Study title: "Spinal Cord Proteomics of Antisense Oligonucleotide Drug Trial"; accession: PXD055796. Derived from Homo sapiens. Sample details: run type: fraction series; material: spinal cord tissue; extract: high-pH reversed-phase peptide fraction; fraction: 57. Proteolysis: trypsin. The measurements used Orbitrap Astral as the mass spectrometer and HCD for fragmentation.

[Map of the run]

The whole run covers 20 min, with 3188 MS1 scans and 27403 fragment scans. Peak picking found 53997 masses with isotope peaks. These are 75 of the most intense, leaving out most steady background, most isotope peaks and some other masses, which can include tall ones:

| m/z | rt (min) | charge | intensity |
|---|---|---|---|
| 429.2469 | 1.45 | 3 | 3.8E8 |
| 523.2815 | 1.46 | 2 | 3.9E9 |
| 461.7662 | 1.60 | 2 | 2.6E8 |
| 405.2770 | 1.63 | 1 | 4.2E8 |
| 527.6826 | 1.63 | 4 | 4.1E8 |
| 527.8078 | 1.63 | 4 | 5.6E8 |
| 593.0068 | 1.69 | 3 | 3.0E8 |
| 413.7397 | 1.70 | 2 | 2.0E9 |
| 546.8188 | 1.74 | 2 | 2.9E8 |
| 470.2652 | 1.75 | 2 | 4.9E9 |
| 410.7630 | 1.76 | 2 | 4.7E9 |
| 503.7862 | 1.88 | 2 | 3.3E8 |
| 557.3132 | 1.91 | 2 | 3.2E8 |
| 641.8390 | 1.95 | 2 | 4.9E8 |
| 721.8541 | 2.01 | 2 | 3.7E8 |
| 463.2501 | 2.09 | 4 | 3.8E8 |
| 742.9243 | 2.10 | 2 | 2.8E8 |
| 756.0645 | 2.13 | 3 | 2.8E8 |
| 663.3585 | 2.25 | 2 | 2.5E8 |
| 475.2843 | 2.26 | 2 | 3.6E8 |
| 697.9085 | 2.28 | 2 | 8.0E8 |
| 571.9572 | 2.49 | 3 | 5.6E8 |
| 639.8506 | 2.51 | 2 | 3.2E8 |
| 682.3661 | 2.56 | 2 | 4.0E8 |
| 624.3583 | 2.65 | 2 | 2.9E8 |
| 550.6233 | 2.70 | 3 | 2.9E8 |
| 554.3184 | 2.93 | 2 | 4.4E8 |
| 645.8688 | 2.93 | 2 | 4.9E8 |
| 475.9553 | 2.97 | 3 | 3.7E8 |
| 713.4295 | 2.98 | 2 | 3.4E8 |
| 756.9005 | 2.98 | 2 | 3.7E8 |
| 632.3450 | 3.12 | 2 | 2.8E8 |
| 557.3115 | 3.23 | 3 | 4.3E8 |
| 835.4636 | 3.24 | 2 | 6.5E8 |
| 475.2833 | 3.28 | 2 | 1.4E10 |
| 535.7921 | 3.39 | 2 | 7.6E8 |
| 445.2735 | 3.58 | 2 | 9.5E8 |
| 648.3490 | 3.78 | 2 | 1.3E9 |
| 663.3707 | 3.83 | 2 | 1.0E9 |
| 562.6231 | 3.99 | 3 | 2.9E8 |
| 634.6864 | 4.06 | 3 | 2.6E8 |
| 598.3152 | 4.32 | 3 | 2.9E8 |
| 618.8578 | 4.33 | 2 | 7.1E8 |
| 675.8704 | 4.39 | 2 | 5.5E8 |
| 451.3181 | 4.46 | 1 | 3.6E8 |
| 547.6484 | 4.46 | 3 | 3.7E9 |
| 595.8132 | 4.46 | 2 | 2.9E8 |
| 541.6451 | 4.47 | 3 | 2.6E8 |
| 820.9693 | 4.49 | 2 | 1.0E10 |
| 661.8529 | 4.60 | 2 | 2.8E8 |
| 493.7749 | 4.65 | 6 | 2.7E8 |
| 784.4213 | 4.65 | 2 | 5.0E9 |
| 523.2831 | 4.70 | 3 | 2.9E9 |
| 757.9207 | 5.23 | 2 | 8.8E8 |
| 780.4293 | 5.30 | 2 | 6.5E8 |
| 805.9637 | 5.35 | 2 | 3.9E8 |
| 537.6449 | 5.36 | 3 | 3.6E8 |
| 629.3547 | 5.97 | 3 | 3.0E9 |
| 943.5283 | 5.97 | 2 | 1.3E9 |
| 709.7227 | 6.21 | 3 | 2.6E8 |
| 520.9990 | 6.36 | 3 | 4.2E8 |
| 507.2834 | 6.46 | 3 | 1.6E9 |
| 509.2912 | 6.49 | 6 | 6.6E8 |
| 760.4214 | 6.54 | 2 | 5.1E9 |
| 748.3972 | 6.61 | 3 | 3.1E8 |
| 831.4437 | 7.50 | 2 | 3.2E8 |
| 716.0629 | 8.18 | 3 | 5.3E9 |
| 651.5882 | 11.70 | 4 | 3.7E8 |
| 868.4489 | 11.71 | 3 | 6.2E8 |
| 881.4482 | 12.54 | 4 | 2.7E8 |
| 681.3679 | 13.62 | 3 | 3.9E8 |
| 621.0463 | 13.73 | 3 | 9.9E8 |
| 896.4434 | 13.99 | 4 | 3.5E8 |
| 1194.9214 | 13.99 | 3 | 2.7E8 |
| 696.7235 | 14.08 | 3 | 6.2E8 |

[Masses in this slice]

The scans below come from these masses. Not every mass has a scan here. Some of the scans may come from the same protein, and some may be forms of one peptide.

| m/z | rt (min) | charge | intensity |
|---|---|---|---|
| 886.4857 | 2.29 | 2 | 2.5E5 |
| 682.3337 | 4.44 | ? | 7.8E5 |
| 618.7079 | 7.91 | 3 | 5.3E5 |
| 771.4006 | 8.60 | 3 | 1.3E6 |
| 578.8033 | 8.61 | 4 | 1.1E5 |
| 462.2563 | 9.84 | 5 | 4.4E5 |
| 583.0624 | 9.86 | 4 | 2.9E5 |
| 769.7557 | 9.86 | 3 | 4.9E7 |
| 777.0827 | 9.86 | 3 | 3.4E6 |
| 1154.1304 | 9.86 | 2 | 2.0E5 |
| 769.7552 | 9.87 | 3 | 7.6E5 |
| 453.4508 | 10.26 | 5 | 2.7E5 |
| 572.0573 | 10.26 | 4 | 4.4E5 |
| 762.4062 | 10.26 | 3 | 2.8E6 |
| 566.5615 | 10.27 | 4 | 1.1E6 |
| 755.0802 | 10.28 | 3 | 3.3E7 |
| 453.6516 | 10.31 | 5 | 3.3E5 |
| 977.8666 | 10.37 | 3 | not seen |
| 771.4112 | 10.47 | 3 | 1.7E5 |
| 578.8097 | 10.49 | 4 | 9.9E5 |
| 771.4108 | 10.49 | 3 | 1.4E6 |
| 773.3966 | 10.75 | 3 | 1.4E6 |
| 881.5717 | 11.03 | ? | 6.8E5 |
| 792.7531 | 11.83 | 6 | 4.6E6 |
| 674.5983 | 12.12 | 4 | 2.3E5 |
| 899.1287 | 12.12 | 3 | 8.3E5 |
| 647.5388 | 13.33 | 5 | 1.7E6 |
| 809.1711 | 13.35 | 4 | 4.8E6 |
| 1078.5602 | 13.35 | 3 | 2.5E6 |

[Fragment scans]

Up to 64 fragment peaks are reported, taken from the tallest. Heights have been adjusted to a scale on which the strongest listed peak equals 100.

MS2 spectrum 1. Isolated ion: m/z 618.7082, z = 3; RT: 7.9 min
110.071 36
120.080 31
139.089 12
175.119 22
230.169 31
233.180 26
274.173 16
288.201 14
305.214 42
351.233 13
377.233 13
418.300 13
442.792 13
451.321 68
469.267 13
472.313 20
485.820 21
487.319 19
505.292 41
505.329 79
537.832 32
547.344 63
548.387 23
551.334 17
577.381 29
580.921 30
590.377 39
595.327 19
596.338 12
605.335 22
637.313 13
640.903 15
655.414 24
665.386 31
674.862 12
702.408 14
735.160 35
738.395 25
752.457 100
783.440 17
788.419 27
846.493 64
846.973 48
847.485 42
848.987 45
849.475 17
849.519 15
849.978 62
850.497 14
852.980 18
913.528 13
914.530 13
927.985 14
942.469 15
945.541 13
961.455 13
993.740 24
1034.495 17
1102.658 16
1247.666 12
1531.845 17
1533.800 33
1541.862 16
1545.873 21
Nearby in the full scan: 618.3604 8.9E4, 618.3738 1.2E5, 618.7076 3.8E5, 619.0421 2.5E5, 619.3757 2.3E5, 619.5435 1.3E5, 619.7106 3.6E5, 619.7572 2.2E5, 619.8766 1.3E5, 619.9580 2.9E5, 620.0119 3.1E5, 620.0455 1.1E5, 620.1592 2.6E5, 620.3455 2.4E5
Fragment assignments: 120.080 -> immonium F | 305.214 -> cleaved tag | 442.792 -> b2^2 | 451.321 -> y1 | 655.414 -> y3 | 702.408 -> b7^2 | 752.457 -> y4 | 1102.658 -> b4
Shortlist:
1) [+304.2071]-K[+304.2071]FSMPGFK[+304.2071] | good, 90%

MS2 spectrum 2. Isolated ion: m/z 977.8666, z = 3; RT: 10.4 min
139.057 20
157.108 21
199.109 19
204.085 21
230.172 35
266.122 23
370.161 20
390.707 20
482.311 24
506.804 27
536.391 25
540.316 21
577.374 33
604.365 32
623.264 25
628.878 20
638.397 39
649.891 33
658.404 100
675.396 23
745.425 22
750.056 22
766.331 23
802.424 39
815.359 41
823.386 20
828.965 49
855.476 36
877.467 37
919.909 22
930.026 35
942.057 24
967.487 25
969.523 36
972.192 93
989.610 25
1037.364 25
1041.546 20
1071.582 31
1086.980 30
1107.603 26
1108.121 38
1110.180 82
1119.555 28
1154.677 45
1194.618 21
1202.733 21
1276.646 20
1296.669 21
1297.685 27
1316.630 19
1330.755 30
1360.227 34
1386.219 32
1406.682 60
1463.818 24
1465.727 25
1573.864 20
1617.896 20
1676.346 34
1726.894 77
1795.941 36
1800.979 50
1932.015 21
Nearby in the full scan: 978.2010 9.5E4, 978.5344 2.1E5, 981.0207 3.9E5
Fragment assignments: 604.365 -> b3 | 649.891 -> y9-NH3^2 | 658.404 -> y9^2 | 877.467 -> b6 | 930.026 -> y14^2 | 969.523 -> y15-H2O^2 | 972.192 -> precursor-NH3^3 | 989.610 -> y6 | 1071.582 -> y17^2 | 1202.733 -> y8 | 1297.685 -> b10-H2O
Shortlist:
1) [+304.2071]-GEIDASVPELEGDLRGPQVDVK[+304.2071] | good, 90%

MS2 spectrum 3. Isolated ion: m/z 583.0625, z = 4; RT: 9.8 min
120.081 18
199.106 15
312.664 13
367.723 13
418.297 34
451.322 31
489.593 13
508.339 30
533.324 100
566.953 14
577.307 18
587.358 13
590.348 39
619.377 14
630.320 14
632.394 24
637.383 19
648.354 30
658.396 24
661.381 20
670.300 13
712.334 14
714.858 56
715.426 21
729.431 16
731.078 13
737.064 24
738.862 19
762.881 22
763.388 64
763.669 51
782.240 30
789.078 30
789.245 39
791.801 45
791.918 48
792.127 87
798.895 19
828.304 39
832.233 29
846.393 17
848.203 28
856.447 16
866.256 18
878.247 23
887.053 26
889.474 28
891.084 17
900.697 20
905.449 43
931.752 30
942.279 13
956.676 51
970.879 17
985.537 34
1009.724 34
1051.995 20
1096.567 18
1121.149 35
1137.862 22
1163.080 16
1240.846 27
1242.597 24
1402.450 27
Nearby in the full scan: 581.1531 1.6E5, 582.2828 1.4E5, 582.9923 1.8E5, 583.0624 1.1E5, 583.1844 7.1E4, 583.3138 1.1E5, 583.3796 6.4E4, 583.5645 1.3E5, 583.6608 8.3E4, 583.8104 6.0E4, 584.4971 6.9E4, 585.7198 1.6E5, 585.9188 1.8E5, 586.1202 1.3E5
Fragment assignments: 367.723 -> y4^2 | 418.297 -> b1 | 451.322 -> y1 | 508.339 -> y2 | 533.324 -> b2 | 619.377 -> y3-H2O | 632.394 -> b3 | 637.383 -> y3 | 714.858 -> y10^2 | 715.426 -> b4-H2O | 763.388 -> y11^2 | 798.895 -> y12^2
Shortlist:
1) [+304.2071]-IDVTAPDVSIEEPEGK[+304.2071] with a sodium ion in place of a proton (+21.982 Da) (unlocalised) | good, 90%

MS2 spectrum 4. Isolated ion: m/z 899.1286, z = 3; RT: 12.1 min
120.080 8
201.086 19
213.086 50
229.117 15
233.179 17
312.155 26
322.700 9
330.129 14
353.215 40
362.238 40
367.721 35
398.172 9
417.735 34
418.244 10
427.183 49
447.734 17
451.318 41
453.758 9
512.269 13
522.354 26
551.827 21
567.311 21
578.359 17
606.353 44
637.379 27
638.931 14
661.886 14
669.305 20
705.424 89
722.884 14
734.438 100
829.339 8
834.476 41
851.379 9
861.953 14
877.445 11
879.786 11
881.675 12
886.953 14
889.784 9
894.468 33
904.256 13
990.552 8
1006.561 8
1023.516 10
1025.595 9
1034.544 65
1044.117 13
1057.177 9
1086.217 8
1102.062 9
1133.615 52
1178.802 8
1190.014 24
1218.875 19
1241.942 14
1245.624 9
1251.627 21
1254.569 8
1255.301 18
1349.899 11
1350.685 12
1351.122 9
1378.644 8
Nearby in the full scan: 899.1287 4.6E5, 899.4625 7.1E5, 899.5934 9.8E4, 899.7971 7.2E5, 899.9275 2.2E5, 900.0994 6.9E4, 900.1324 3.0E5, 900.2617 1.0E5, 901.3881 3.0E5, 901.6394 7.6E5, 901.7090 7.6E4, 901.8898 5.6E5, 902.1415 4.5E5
Fragment assignments: 120.080 -> immonium F | 201.086 -> int(EA) | 213.086 -> int(PD) | 229.117 -> int(VE) | 312.155 -> int(VPD) | 330.129 -> int(EAE) | 362.238 -> b1 | 367.721 -> y4^2 | 427.183 -> int(PDVD) | 447.734 -> y5^2 | 451.318 -> y1 | 512.269 -> y6^2 | 522.354 -> y2 | 578.359 -> a3 | 606.353 -> b3 | 637.379 -> y3 | 669.305 -> int(PDVDLE) | 705.424 -> b4 | 734.438 -> y4 | 834.476 -> b5 | 877.445 -> y5-NH3 | 886.953 -> y13-H2O^2 | 894.468 -> y5 | 1023.516 -> y6 | 1034.544 -> b7 | 1133.615 -> b8 | 1251.627 -> y8 | 1350.685 -> y9
Shortlist:
1) [+304.2071]-GPFVEAEVPDVDLEC[+57.0215]PDAK[+304.2071] | firm, 99%

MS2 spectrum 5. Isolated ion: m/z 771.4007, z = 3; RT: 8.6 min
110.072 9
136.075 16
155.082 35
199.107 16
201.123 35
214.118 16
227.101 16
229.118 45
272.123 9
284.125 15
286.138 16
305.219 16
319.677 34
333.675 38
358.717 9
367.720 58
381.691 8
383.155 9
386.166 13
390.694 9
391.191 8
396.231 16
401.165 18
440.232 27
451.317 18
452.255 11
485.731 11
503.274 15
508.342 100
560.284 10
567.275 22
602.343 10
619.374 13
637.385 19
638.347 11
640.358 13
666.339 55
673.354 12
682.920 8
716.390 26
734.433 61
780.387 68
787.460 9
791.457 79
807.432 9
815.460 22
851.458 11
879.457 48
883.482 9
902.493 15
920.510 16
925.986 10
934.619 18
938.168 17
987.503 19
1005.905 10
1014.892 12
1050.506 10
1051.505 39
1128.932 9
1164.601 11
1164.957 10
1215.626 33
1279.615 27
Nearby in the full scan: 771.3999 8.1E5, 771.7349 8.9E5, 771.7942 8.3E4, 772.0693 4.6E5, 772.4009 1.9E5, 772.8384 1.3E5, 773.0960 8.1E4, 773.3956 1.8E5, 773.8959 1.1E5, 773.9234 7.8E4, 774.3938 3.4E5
Fragment assignments: 155.082 -> int(GP) | 199.107 -> int(PE-CO) | 201.123 -> int(DI-CO) | 214.118 -> int(VN) | 227.101 -> int(PE) | 229.118 -> int(DI) | 272.123 -> int(VGD) | 284.125 -> int(EGP) | 286.138 -> int(GDI) | 358.717 -> y4-H2O^2 | 367.720 -> y4^2 | 386.166 -> int(NVGD) | 396.231 -> y5^2 | 401.165 -> int(GDID) | 451.317 -> y1 | 452.255 -> b1 | 508.342 -> y2 | 567.275 -> b2 | 602.343 -> b3-CH4SO | 619.374 -> y3-H2O | 637.385 -> y3 | 638.347 -> a3 | 666.339 -> b3 | 716.390 -> b4-CH4SO | 734.433 -> y4 | 780.387 -> b4 | 791.457 -> y5 | 815.460 -> b5-CH4SO | 851.458 -> a5 | 879.457 -> b5 | 902.493 -> y6-H2O | 920.510 -> y6 | 987.503 -> b7-CH4SO | 1051.505 -> b7 | 1164.601 -> b8 | 1279.615 -> b9
Shortlist:
1) [+304.2071]-M[+15.9949]DVNVGDIDIEGPEGK[+304.2071] | firm, 99%

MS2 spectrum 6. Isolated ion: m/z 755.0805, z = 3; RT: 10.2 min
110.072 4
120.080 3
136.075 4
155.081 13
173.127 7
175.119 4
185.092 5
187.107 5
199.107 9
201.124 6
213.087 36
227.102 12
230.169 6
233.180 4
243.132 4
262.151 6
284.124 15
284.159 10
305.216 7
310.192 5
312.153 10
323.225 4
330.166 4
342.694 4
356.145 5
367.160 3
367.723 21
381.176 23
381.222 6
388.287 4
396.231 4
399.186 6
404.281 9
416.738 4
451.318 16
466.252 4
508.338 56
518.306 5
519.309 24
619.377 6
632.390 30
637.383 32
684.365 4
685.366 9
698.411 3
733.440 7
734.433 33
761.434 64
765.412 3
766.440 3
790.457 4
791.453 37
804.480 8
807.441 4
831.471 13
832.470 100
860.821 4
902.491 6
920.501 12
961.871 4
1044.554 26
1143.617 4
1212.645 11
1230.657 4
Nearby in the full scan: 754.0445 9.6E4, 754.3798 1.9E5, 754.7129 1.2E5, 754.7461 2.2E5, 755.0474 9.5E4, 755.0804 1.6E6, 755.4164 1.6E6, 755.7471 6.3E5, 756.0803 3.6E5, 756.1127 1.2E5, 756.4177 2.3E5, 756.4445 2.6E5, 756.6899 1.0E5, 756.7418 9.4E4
Fragment assignments: 155.081 -> int(GP) | 173.127 -> int(SL-CO) | 185.092 -> int(PD-CO) | 187.107 -> int(VS) | 199.107 -> int(PE-CO) | 201.124 -> int(SL) | 213.087 -> int(PD) | 227.102 -> int(PE) | 243.132 -> int(IE) | 284.124 -> int(APD) | 305.216 -> cleaved tag | 310.192 -> y3-H2O^2 | 312.153 -> int(PDV) | 330.166 -> int(SLE) | 367.723 -> y4^2 | 396.231 -> y5^2 | 399.186 -> int(PDVS) | 404.281 -> b1 | 451.318 -> y1 | 508.338 -> y2 | 519.309 -> b2 | 619.377 -> y3-H2O | 632.390 -> b3 | 637.383 -> y3 | 733.440 -> a4 | 734.433 -> y4 | 761.434 -> b4 | 791.453 -> y5 | 804.480 -> a5 | 832.470 -> b5 | 902.491 -> y6-H2O | 920.501 -> y6 | 1044.554 -> b7 | 1143.617 -> b8 | 1212.645 -> b9-H2O | 1230.657 -> b9
Shortlist:
1) [+304.2071]-VDIEAPDVSLEGPEGK[+304.2071] | firm, 99%

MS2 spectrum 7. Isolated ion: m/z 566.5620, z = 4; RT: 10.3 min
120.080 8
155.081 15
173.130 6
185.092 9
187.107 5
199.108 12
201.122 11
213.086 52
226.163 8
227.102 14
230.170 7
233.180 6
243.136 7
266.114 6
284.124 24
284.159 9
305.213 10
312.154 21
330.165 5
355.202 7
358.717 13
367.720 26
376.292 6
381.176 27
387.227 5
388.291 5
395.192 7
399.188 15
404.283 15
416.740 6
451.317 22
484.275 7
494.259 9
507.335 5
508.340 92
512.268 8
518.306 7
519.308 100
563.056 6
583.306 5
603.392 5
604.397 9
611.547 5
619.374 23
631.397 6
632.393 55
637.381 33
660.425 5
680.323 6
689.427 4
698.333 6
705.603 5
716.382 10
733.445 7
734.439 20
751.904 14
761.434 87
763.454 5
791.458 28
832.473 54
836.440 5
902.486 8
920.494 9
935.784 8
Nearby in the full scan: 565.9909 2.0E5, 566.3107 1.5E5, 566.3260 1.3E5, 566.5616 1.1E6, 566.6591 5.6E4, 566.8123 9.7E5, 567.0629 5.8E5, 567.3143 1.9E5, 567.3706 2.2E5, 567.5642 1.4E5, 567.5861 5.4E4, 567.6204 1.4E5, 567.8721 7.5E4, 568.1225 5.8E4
The same neutral mass as scan 6, in a different charge state and at about the same time. Recurring here: scan 6's b5, y1, y2, y3, y4, y4^2, y5 and y6.
Fragment assignments: 155.081 -> int(GP) | 173.130 -> int(SL-CO) | 185.092 -> int(PD-CO) | 187.107 -> int(VS) | 199.108 -> int(PE-CO) | 201.122 -> int(SL) | 213.086 -> int(PD) | 226.163 -> y1^2 | 227.102 -> int(PE) | 284.124 -> int(APD) | 305.213 -> cleaved tag | 312.154 -> int(PDV) | 330.165 -> int(SLE) | 358.717 -> y4-H2O^2 | 367.720 -> y4^2 | 376.292 -> a1 | 387.227 -> y5-H2O^2 | 399.188 -> int(PDVS) | 404.283 -> b1 | 451.317 -> y1 | 508.340 -> y2 | 512.268 -> int(PDVSL) | 519.308 -> b2 | 604.397 -> a3 | 619.374 -> y3-H2O | 632.393 -> b3 | 637.381 -> y3 | 716.382 -> y11^2 | 734.439 -> y4 | 751.904 -> y12^2 | 761.434 -> b4 | 791.458 -> y5 | 832.473 -> b5 | 902.486 -> y6-H2O | 920.494 -> y6
Shortlist:
1) [+304.2071]-VDIEAPDVSLEGPEGK[+304.2071] | firm, 99%

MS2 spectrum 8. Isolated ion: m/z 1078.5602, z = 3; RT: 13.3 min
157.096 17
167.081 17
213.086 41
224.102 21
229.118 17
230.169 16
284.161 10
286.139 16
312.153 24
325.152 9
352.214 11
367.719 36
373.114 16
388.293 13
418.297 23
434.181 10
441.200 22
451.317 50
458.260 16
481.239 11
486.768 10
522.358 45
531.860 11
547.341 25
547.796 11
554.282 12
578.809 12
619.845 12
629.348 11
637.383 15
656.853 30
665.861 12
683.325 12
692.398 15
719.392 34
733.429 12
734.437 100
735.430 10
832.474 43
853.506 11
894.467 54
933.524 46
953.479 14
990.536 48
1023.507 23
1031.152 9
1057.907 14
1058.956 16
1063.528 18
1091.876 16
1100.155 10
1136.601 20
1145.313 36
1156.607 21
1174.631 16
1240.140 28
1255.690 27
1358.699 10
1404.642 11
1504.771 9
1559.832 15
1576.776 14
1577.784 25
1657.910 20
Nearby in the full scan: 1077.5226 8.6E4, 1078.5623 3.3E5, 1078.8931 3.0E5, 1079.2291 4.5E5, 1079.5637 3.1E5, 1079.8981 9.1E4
Fragment assignments: 157.096 -> int(VG) | 213.086 -> int(PD) | 229.118 -> int(DL) | 284.161 -> int(PSV) | 286.139 -> int(GDL) | 312.153 -> int(VPD) | 367.719 -> y4^2 | 418.297 -> b1 | 441.200 -> int(EVPD) | 451.317 -> y1 | 522.358 -> y2 | 547.341 -> b2 | 554.282 -> int(PDVEL) | 637.383 -> y3 | 683.325 -> int(PDVELE) | 719.392 -> b4 | 734.437 -> y4 | 832.474 -> b5 | 894.467 -> y5 | 933.524 -> b6 | 990.536 -> b7 | 1023.507 -> y6 | 1136.601 -> y7 | 1156.607 -> b9-H2O | 1174.631 -> b9 | 1255.690 -> b10-H2O | 1576.776 -> y11 | 1577.784 -> y11 13C | 1657.910 -> b14
Shortlist:
1) [+304.2071]-LEGDLTGPSVGVEVPDVELEC[+57.0215]PDAK[+304.2071] | firm, 99%

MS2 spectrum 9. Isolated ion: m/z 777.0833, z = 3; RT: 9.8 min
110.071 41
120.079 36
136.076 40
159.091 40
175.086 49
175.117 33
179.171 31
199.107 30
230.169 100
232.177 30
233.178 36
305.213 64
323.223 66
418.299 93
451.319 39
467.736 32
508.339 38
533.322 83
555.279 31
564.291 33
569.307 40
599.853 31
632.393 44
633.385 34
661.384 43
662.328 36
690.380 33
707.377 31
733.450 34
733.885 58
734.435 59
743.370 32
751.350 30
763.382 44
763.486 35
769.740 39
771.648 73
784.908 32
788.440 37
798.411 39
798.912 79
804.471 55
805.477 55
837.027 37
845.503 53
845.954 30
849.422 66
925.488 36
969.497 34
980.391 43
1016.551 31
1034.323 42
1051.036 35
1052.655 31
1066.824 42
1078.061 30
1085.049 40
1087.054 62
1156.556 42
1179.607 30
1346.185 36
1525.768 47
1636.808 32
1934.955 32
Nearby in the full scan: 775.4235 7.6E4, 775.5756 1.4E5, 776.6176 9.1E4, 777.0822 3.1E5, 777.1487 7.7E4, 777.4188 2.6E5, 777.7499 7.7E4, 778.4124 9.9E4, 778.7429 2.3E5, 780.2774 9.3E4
The same neutral mass as scan 3, at another charge and at about the same time. Shared peaks include that scan's b1, b2, b3, y1, y2, y11^2 and y12^2.
Fragment assignments: 305.213 -> cleaved tag | 418.299 -> b1 | 451.319 -> y1 | 508.339 -> y2 | 533.322 -> b2 | 564.291 -> y7^2 | 632.393 -> b3 | 733.450 -> b4 | 734.435 -> y4 | 763.382 -> y11^2 | 798.912 -> y12^2 | 804.471 -> b5 | 805.477 -> b5 13C | 849.422 -> y13^2 | 1016.551 -> b7 | 1525.768 -> y11
Shortlist:
1) [+304.2071]-IDVTAPDVSIEEPEGK[+304.2071] with a sodium ion in place of a proton (+21.982 Da); the site is not settled | good, 90%

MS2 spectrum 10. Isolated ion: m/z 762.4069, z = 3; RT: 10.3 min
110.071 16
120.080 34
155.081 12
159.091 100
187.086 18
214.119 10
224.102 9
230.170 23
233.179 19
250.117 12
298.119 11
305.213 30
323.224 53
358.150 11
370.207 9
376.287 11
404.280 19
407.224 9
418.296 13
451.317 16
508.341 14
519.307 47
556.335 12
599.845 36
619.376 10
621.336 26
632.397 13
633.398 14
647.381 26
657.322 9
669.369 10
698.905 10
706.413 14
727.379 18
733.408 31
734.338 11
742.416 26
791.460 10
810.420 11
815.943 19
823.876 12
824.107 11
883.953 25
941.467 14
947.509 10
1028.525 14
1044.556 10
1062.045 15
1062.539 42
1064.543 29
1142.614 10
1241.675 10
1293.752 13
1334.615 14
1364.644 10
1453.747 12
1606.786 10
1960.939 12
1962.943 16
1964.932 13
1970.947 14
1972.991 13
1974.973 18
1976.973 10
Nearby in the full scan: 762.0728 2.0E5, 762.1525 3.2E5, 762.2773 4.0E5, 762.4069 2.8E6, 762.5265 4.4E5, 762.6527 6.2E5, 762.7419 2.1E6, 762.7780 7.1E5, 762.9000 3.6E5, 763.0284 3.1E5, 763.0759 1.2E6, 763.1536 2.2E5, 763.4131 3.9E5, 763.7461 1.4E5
Compared with scan 6, the neutral mass is about 21.98 Da heavier. The peaks in common include that scan's b1, b2, b3, b7, y1, y2 and y5.
Fragment assignments: 305.213 -> cleaved tag | 376.287 -> a1 | 404.280 -> b1 | 451.317 -> y1 | 508.341 -> y2 | 519.307 -> b2 | 619.376 -> y3-H2O | 621.336 -> y9^2 | 632.397 -> b3 | 727.379 -> y11^2 | 791.460 -> y5 | 883.953 -> y14^2 | 941.467 -> y15^2 | 1044.556 -> b7 | 1142.614 -> y8 | 1241.675 -> y9 | 1453.747 -> y11
Shortlist:
1) [+304.2071]-VDIEAPDVSLEGPEGK[+304.2071] and a sodium ion in place of a proton (+21.982 Da), position not fixed by the fragments | good, 90%

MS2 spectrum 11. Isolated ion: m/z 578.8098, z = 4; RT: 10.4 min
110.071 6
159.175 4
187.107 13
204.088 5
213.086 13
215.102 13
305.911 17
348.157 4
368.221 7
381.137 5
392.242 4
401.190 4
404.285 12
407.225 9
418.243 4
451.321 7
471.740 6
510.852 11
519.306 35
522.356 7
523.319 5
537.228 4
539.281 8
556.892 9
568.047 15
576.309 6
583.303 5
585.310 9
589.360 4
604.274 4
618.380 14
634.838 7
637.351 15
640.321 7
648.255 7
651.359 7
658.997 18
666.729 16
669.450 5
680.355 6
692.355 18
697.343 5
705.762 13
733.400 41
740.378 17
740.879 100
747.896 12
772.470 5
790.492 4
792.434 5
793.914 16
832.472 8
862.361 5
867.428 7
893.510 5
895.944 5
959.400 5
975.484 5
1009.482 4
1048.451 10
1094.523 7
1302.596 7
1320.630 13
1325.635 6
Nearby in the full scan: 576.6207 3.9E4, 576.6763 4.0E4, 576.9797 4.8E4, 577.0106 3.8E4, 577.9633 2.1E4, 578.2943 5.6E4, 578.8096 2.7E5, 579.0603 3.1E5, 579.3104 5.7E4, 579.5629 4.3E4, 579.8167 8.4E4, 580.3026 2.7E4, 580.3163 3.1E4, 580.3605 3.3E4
Fragment assignments: 187.107 -> int(DV-CO) | 213.086 -> int(PD) | 215.102 -> int(DV) | 404.285 -> b1 | 407.225 -> y5^2 | 451.321 -> y1 | 471.740 -> y6^2 | 519.306 -> b2 | 522.356 -> y2 | 539.281 -> int(PDVNI) | 576.309 -> y8-H2O^2 | 585.310 -> y8^2 | 618.380 -> b3 | 634.838 -> y9^2 | 692.355 -> y10^2 | 733.400 -> b4 | 740.879 -> y11^2 | 832.472 -> b5
Shortlist:
1) [+304.2071]-VDVDVPDVNIEGPDAK[+304.2071] with a sodium ion in place of a proton (+21.982 Da) (unlocalised) | good, 90%

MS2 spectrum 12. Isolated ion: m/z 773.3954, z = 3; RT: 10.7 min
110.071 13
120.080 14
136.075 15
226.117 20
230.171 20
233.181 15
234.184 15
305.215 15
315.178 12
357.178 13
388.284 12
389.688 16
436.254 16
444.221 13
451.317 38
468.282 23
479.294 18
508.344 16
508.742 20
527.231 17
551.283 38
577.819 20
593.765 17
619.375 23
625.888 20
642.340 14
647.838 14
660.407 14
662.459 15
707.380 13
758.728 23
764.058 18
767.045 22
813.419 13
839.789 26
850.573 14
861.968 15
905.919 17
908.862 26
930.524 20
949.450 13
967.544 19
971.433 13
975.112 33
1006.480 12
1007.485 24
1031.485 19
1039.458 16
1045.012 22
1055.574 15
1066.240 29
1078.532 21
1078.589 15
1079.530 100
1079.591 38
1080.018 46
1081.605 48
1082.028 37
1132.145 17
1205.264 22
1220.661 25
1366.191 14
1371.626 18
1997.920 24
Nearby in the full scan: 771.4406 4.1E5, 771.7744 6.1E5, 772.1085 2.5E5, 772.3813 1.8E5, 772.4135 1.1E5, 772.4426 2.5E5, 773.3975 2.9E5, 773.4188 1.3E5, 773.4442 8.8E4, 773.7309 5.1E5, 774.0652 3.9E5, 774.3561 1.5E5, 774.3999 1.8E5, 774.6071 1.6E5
Fragment assignments: 305.215 -> cleaved tag | 436.254 -> b1 | 451.317 -> y1 | 508.344 -> y2 | 551.283 -> b2 | 642.340 -> y9^2 | 1055.574 -> y7
Shortlist:
1) [+304.2071]-MDVNVGDIDIEGPEGK[+304.2071] and a sodium ion in place of a proton (+21.982 Da), position not fixed by the fragments | speculative, 35%

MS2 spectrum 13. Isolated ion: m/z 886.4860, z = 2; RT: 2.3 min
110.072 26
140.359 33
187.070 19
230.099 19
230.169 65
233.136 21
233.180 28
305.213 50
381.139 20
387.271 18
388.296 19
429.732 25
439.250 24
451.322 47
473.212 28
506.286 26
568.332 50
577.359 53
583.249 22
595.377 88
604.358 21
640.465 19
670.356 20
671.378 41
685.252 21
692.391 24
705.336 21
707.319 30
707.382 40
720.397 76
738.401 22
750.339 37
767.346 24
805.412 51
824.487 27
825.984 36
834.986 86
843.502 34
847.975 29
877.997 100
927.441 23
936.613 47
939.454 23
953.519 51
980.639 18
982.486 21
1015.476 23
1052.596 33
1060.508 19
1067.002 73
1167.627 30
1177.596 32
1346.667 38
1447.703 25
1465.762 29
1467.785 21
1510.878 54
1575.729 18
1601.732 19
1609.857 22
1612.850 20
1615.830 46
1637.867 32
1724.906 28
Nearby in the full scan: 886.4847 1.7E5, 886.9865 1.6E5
Fragment assignments: 451.322 -> y1 | 506.286 -> b2 | 577.359 -> a3 | 595.377 -> y3 | 692.391 -> a4 | 720.397 -> b4 | 824.487 -> y5 | 953.519 -> y6 | 1052.596 -> y7 | 1167.627 -> y8 | 1177.596 -> b8
Shortlist:
1) [+304.2071]-SNVDVETQSGK[+304.2071] | firm, 99%

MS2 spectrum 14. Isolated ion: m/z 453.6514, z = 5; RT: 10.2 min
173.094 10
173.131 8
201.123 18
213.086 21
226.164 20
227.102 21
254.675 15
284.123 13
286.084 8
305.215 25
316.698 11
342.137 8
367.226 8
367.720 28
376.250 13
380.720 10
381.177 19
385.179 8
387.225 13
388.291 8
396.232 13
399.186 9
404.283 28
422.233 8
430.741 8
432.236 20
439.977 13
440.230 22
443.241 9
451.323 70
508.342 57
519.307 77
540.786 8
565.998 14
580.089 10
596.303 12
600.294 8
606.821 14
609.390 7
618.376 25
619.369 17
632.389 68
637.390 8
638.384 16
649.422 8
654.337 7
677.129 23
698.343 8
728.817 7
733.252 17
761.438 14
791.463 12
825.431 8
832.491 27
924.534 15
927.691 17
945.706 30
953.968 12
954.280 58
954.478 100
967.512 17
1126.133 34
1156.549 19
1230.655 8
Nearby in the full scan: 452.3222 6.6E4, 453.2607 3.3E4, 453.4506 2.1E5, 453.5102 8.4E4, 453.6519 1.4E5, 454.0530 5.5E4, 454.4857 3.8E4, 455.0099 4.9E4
Fragment assignments: 226.164 -> y1^2 | 254.675 -> y2^2 | 284.123 -> int(APD) | 305.215 -> cleaved tag | 367.720 -> y4^2 | 387.225 -> y5-H2O^2 | 396.232 -> y5^2 | 399.186 -> int(PDVS) | 404.283 -> b1 | 451.323 -> y1 | 508.342 -> y2 | 519.307 -> b2 | 619.369 -> y3-H2O | 632.389 -> b3 | 637.390 -> y3 | 761.438 -> b4 | 791.463 -> y5 | 1230.655 -> b9
Shortlist:
1) [+304.2071]-VDIEAPDVSLEGPEGK[+304.2071] as its M+1 isotope | firm, 99%

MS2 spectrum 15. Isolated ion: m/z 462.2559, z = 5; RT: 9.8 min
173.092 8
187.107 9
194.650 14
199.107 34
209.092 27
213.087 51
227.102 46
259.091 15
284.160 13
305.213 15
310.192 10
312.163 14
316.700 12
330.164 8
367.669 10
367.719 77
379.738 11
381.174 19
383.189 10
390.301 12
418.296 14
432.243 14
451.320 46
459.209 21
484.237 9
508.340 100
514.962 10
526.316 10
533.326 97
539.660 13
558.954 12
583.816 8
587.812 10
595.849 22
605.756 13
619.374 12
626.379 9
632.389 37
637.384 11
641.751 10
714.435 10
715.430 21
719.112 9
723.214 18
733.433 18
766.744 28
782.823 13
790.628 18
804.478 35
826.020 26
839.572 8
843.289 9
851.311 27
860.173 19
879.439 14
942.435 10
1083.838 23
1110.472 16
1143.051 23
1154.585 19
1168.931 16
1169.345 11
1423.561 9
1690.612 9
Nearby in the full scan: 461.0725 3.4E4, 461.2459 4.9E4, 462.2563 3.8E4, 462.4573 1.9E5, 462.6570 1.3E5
Relative to scan 3, this peptide measures about 21.98 Da lighter. Recurring here: that scan's b1, b2, b3, y1, y2, y3 and y4^2.
Fragment assignments: 305.213 -> cleaved tag | 310.192 -> y3-H2O^2 | 330.164 -> int(SIE) | 367.719 -> y4^2 | 383.189 -> int(APDV) | 390.301 -> a1 | 418.296 -> b1 | 432.243 -> y5^2 | 451.320 -> y1 | 459.209 -> int(SIEE) | 508.340 -> y2 | 533.326 -> b2 | 587.812 -> y8-H2O^2 | 619.374 -> y3-H2O | 632.389 -> b3 | 637.384 -> y3 | 715.430 -> b4-H2O | 733.433 -> b4 | 804.478 -> b5
Shortlist:
1) [+304.2071]-IDVTAPDVSIEEPEGK[+304.2071] | firm, 99%

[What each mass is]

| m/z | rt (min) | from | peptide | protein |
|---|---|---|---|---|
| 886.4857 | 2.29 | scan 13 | [+304.2071]-SNVDVETQSGK[+304.2071] | AHNAK |
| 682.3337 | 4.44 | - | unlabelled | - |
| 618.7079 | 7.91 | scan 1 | [+304.2071]-K[+304.2071]FSMPGFK[+304.2071] | AHNAK |
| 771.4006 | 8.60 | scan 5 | [+304.2071]-M[+15.9949]DVNVGDIDIEGPEGK[+304.2071] | AHNAK |
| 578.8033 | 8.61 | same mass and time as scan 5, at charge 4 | [+304.2071]-M[+15.9949]DVNVGDIDIEGPEGK[+304.2071] | AHNAK |
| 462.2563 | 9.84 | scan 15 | [+304.2071]-IDVTAPDVSIEEPEGK[+304.2071] | AHNAK |
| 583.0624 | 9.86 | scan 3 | [+304.2071]-IDVTAPDVSIEEPEGK[+304.2071] with a sodium ion in place of a proton (+21.982 Da); the site is not settled | AHNAK |
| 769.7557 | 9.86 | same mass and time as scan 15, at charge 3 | [+304.2071]-IDVTAPDVSIEEPEGK[+304.2071] | AHNAK |
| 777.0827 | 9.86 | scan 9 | [+304.2071]-IDVTAPDVSIEEPEGK[+304.2071] + a sodium ion in place of a proton (+21.982 Da) (site open) | AHNAK |
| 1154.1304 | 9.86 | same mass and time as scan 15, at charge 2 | [+304.2071]-IDVTAPDVSIEEPEGK[+304.2071] | AHNAK |
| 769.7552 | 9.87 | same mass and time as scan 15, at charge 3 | [+304.2071]-IDVTAPDVSIEEPEGK[+304.2071] | AHNAK |
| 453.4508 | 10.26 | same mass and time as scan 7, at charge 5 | [+304.2071]-VDIEAPDVSLEGPEGK[+304.2071] | AHNAK |
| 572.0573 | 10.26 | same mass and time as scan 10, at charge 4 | [+304.2071]-VDIEAPDVSLEGPEGK[+304.2071] and a sodium ion in place of a proton (+21.982 Da), position not fixed by the fragments | AHNAK |
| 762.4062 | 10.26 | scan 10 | [+304.2071]-VDIEAPDVSLEGPEGK[+304.2071] with a sodium ion in place of a proton (+21.982 Da); the site is not settled | AHNAK |
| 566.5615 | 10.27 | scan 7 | [+304.2071]-VDIEAPDVSLEGPEGK[+304.2071] | AHNAK |
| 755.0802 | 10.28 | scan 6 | [+304.2071]-VDIEAPDVSLEGPEGK[+304.2071] | AHNAK |
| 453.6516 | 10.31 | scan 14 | [+304.2071]-VDIEAPDVSLEGPEGK[+304.2071] as its M+1 isotope | AHNAK |
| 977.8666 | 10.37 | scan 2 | [+304.2071]-GEIDASVPELEGDLRGPQVDVK[+304.2071] | AHNAK |
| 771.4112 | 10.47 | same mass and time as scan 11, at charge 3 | [+304.2071]-VDVDVPDVNIEGPDAK[+304.2071], carrying a sodium ion in place of a proton (+21.982 Da) at an undetermined site | AHNAK |
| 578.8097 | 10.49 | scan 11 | [+304.2071]-VDVDVPDVNIEGPDAK[+304.2071], carrying a sodium ion in place of a proton (+21.982 Da) at an undetermined site | AHNAK |
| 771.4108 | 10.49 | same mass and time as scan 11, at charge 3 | [+304.2071]-VDVDVPDVNIEGPDAK[+304.2071] with a sodium ion in place of a proton (+21.982 Da) (unlocalised) | AHNAK |
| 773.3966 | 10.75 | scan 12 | [+304.2071]-MDVNVGDIDIEGPEGK[+304.2071] + a sodium ion in place of a proton (+21.982 Da) (site open) (only a guess) | AHNAK, if the peptide is right |
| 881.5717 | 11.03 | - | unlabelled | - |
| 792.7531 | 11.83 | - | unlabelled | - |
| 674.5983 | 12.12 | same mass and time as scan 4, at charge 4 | [+304.2071]-GPFVEAEVPDVDLEC[+57.0215]PDAK[+304.2071] | AHNAK |
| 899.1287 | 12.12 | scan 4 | [+304.2071]-GPFVEAEVPDVDLEC[+57.0215]PDAK[+304.2071] | AHNAK |
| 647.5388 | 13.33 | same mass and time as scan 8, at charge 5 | [+304.2071]-LEGDLTGPSVGVEVPDVELEC[+57.0215]PDAK[+304.2071] | AHNAK |
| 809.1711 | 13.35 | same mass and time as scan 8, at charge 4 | [+304.2071]-LEGDLTGPSVGVEVPDVELEC[+57.0215]PDAK[+304.2071] | AHNAK |
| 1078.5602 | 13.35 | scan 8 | [+304.2071]-LEGDLTGPSVGVEVPDVELEC[+57.0215]PDAK[+304.2071] | AHNAK |

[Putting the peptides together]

- Scans 1, 2, 3, 4, 5, 6, 7, 8, 9, 10, 11, 13, 14 and 15: 9 peptides of Neuroblast differentiation-associated protein AHNAK (AHNAK, Q09666). These scans cover residues 193-203, 785-800, 884-891, 1162-1177, 1620-1635, 1797-1837, 1880-1904 and 3186-3201 of its 5890 residues. Scan 12 may belong here too.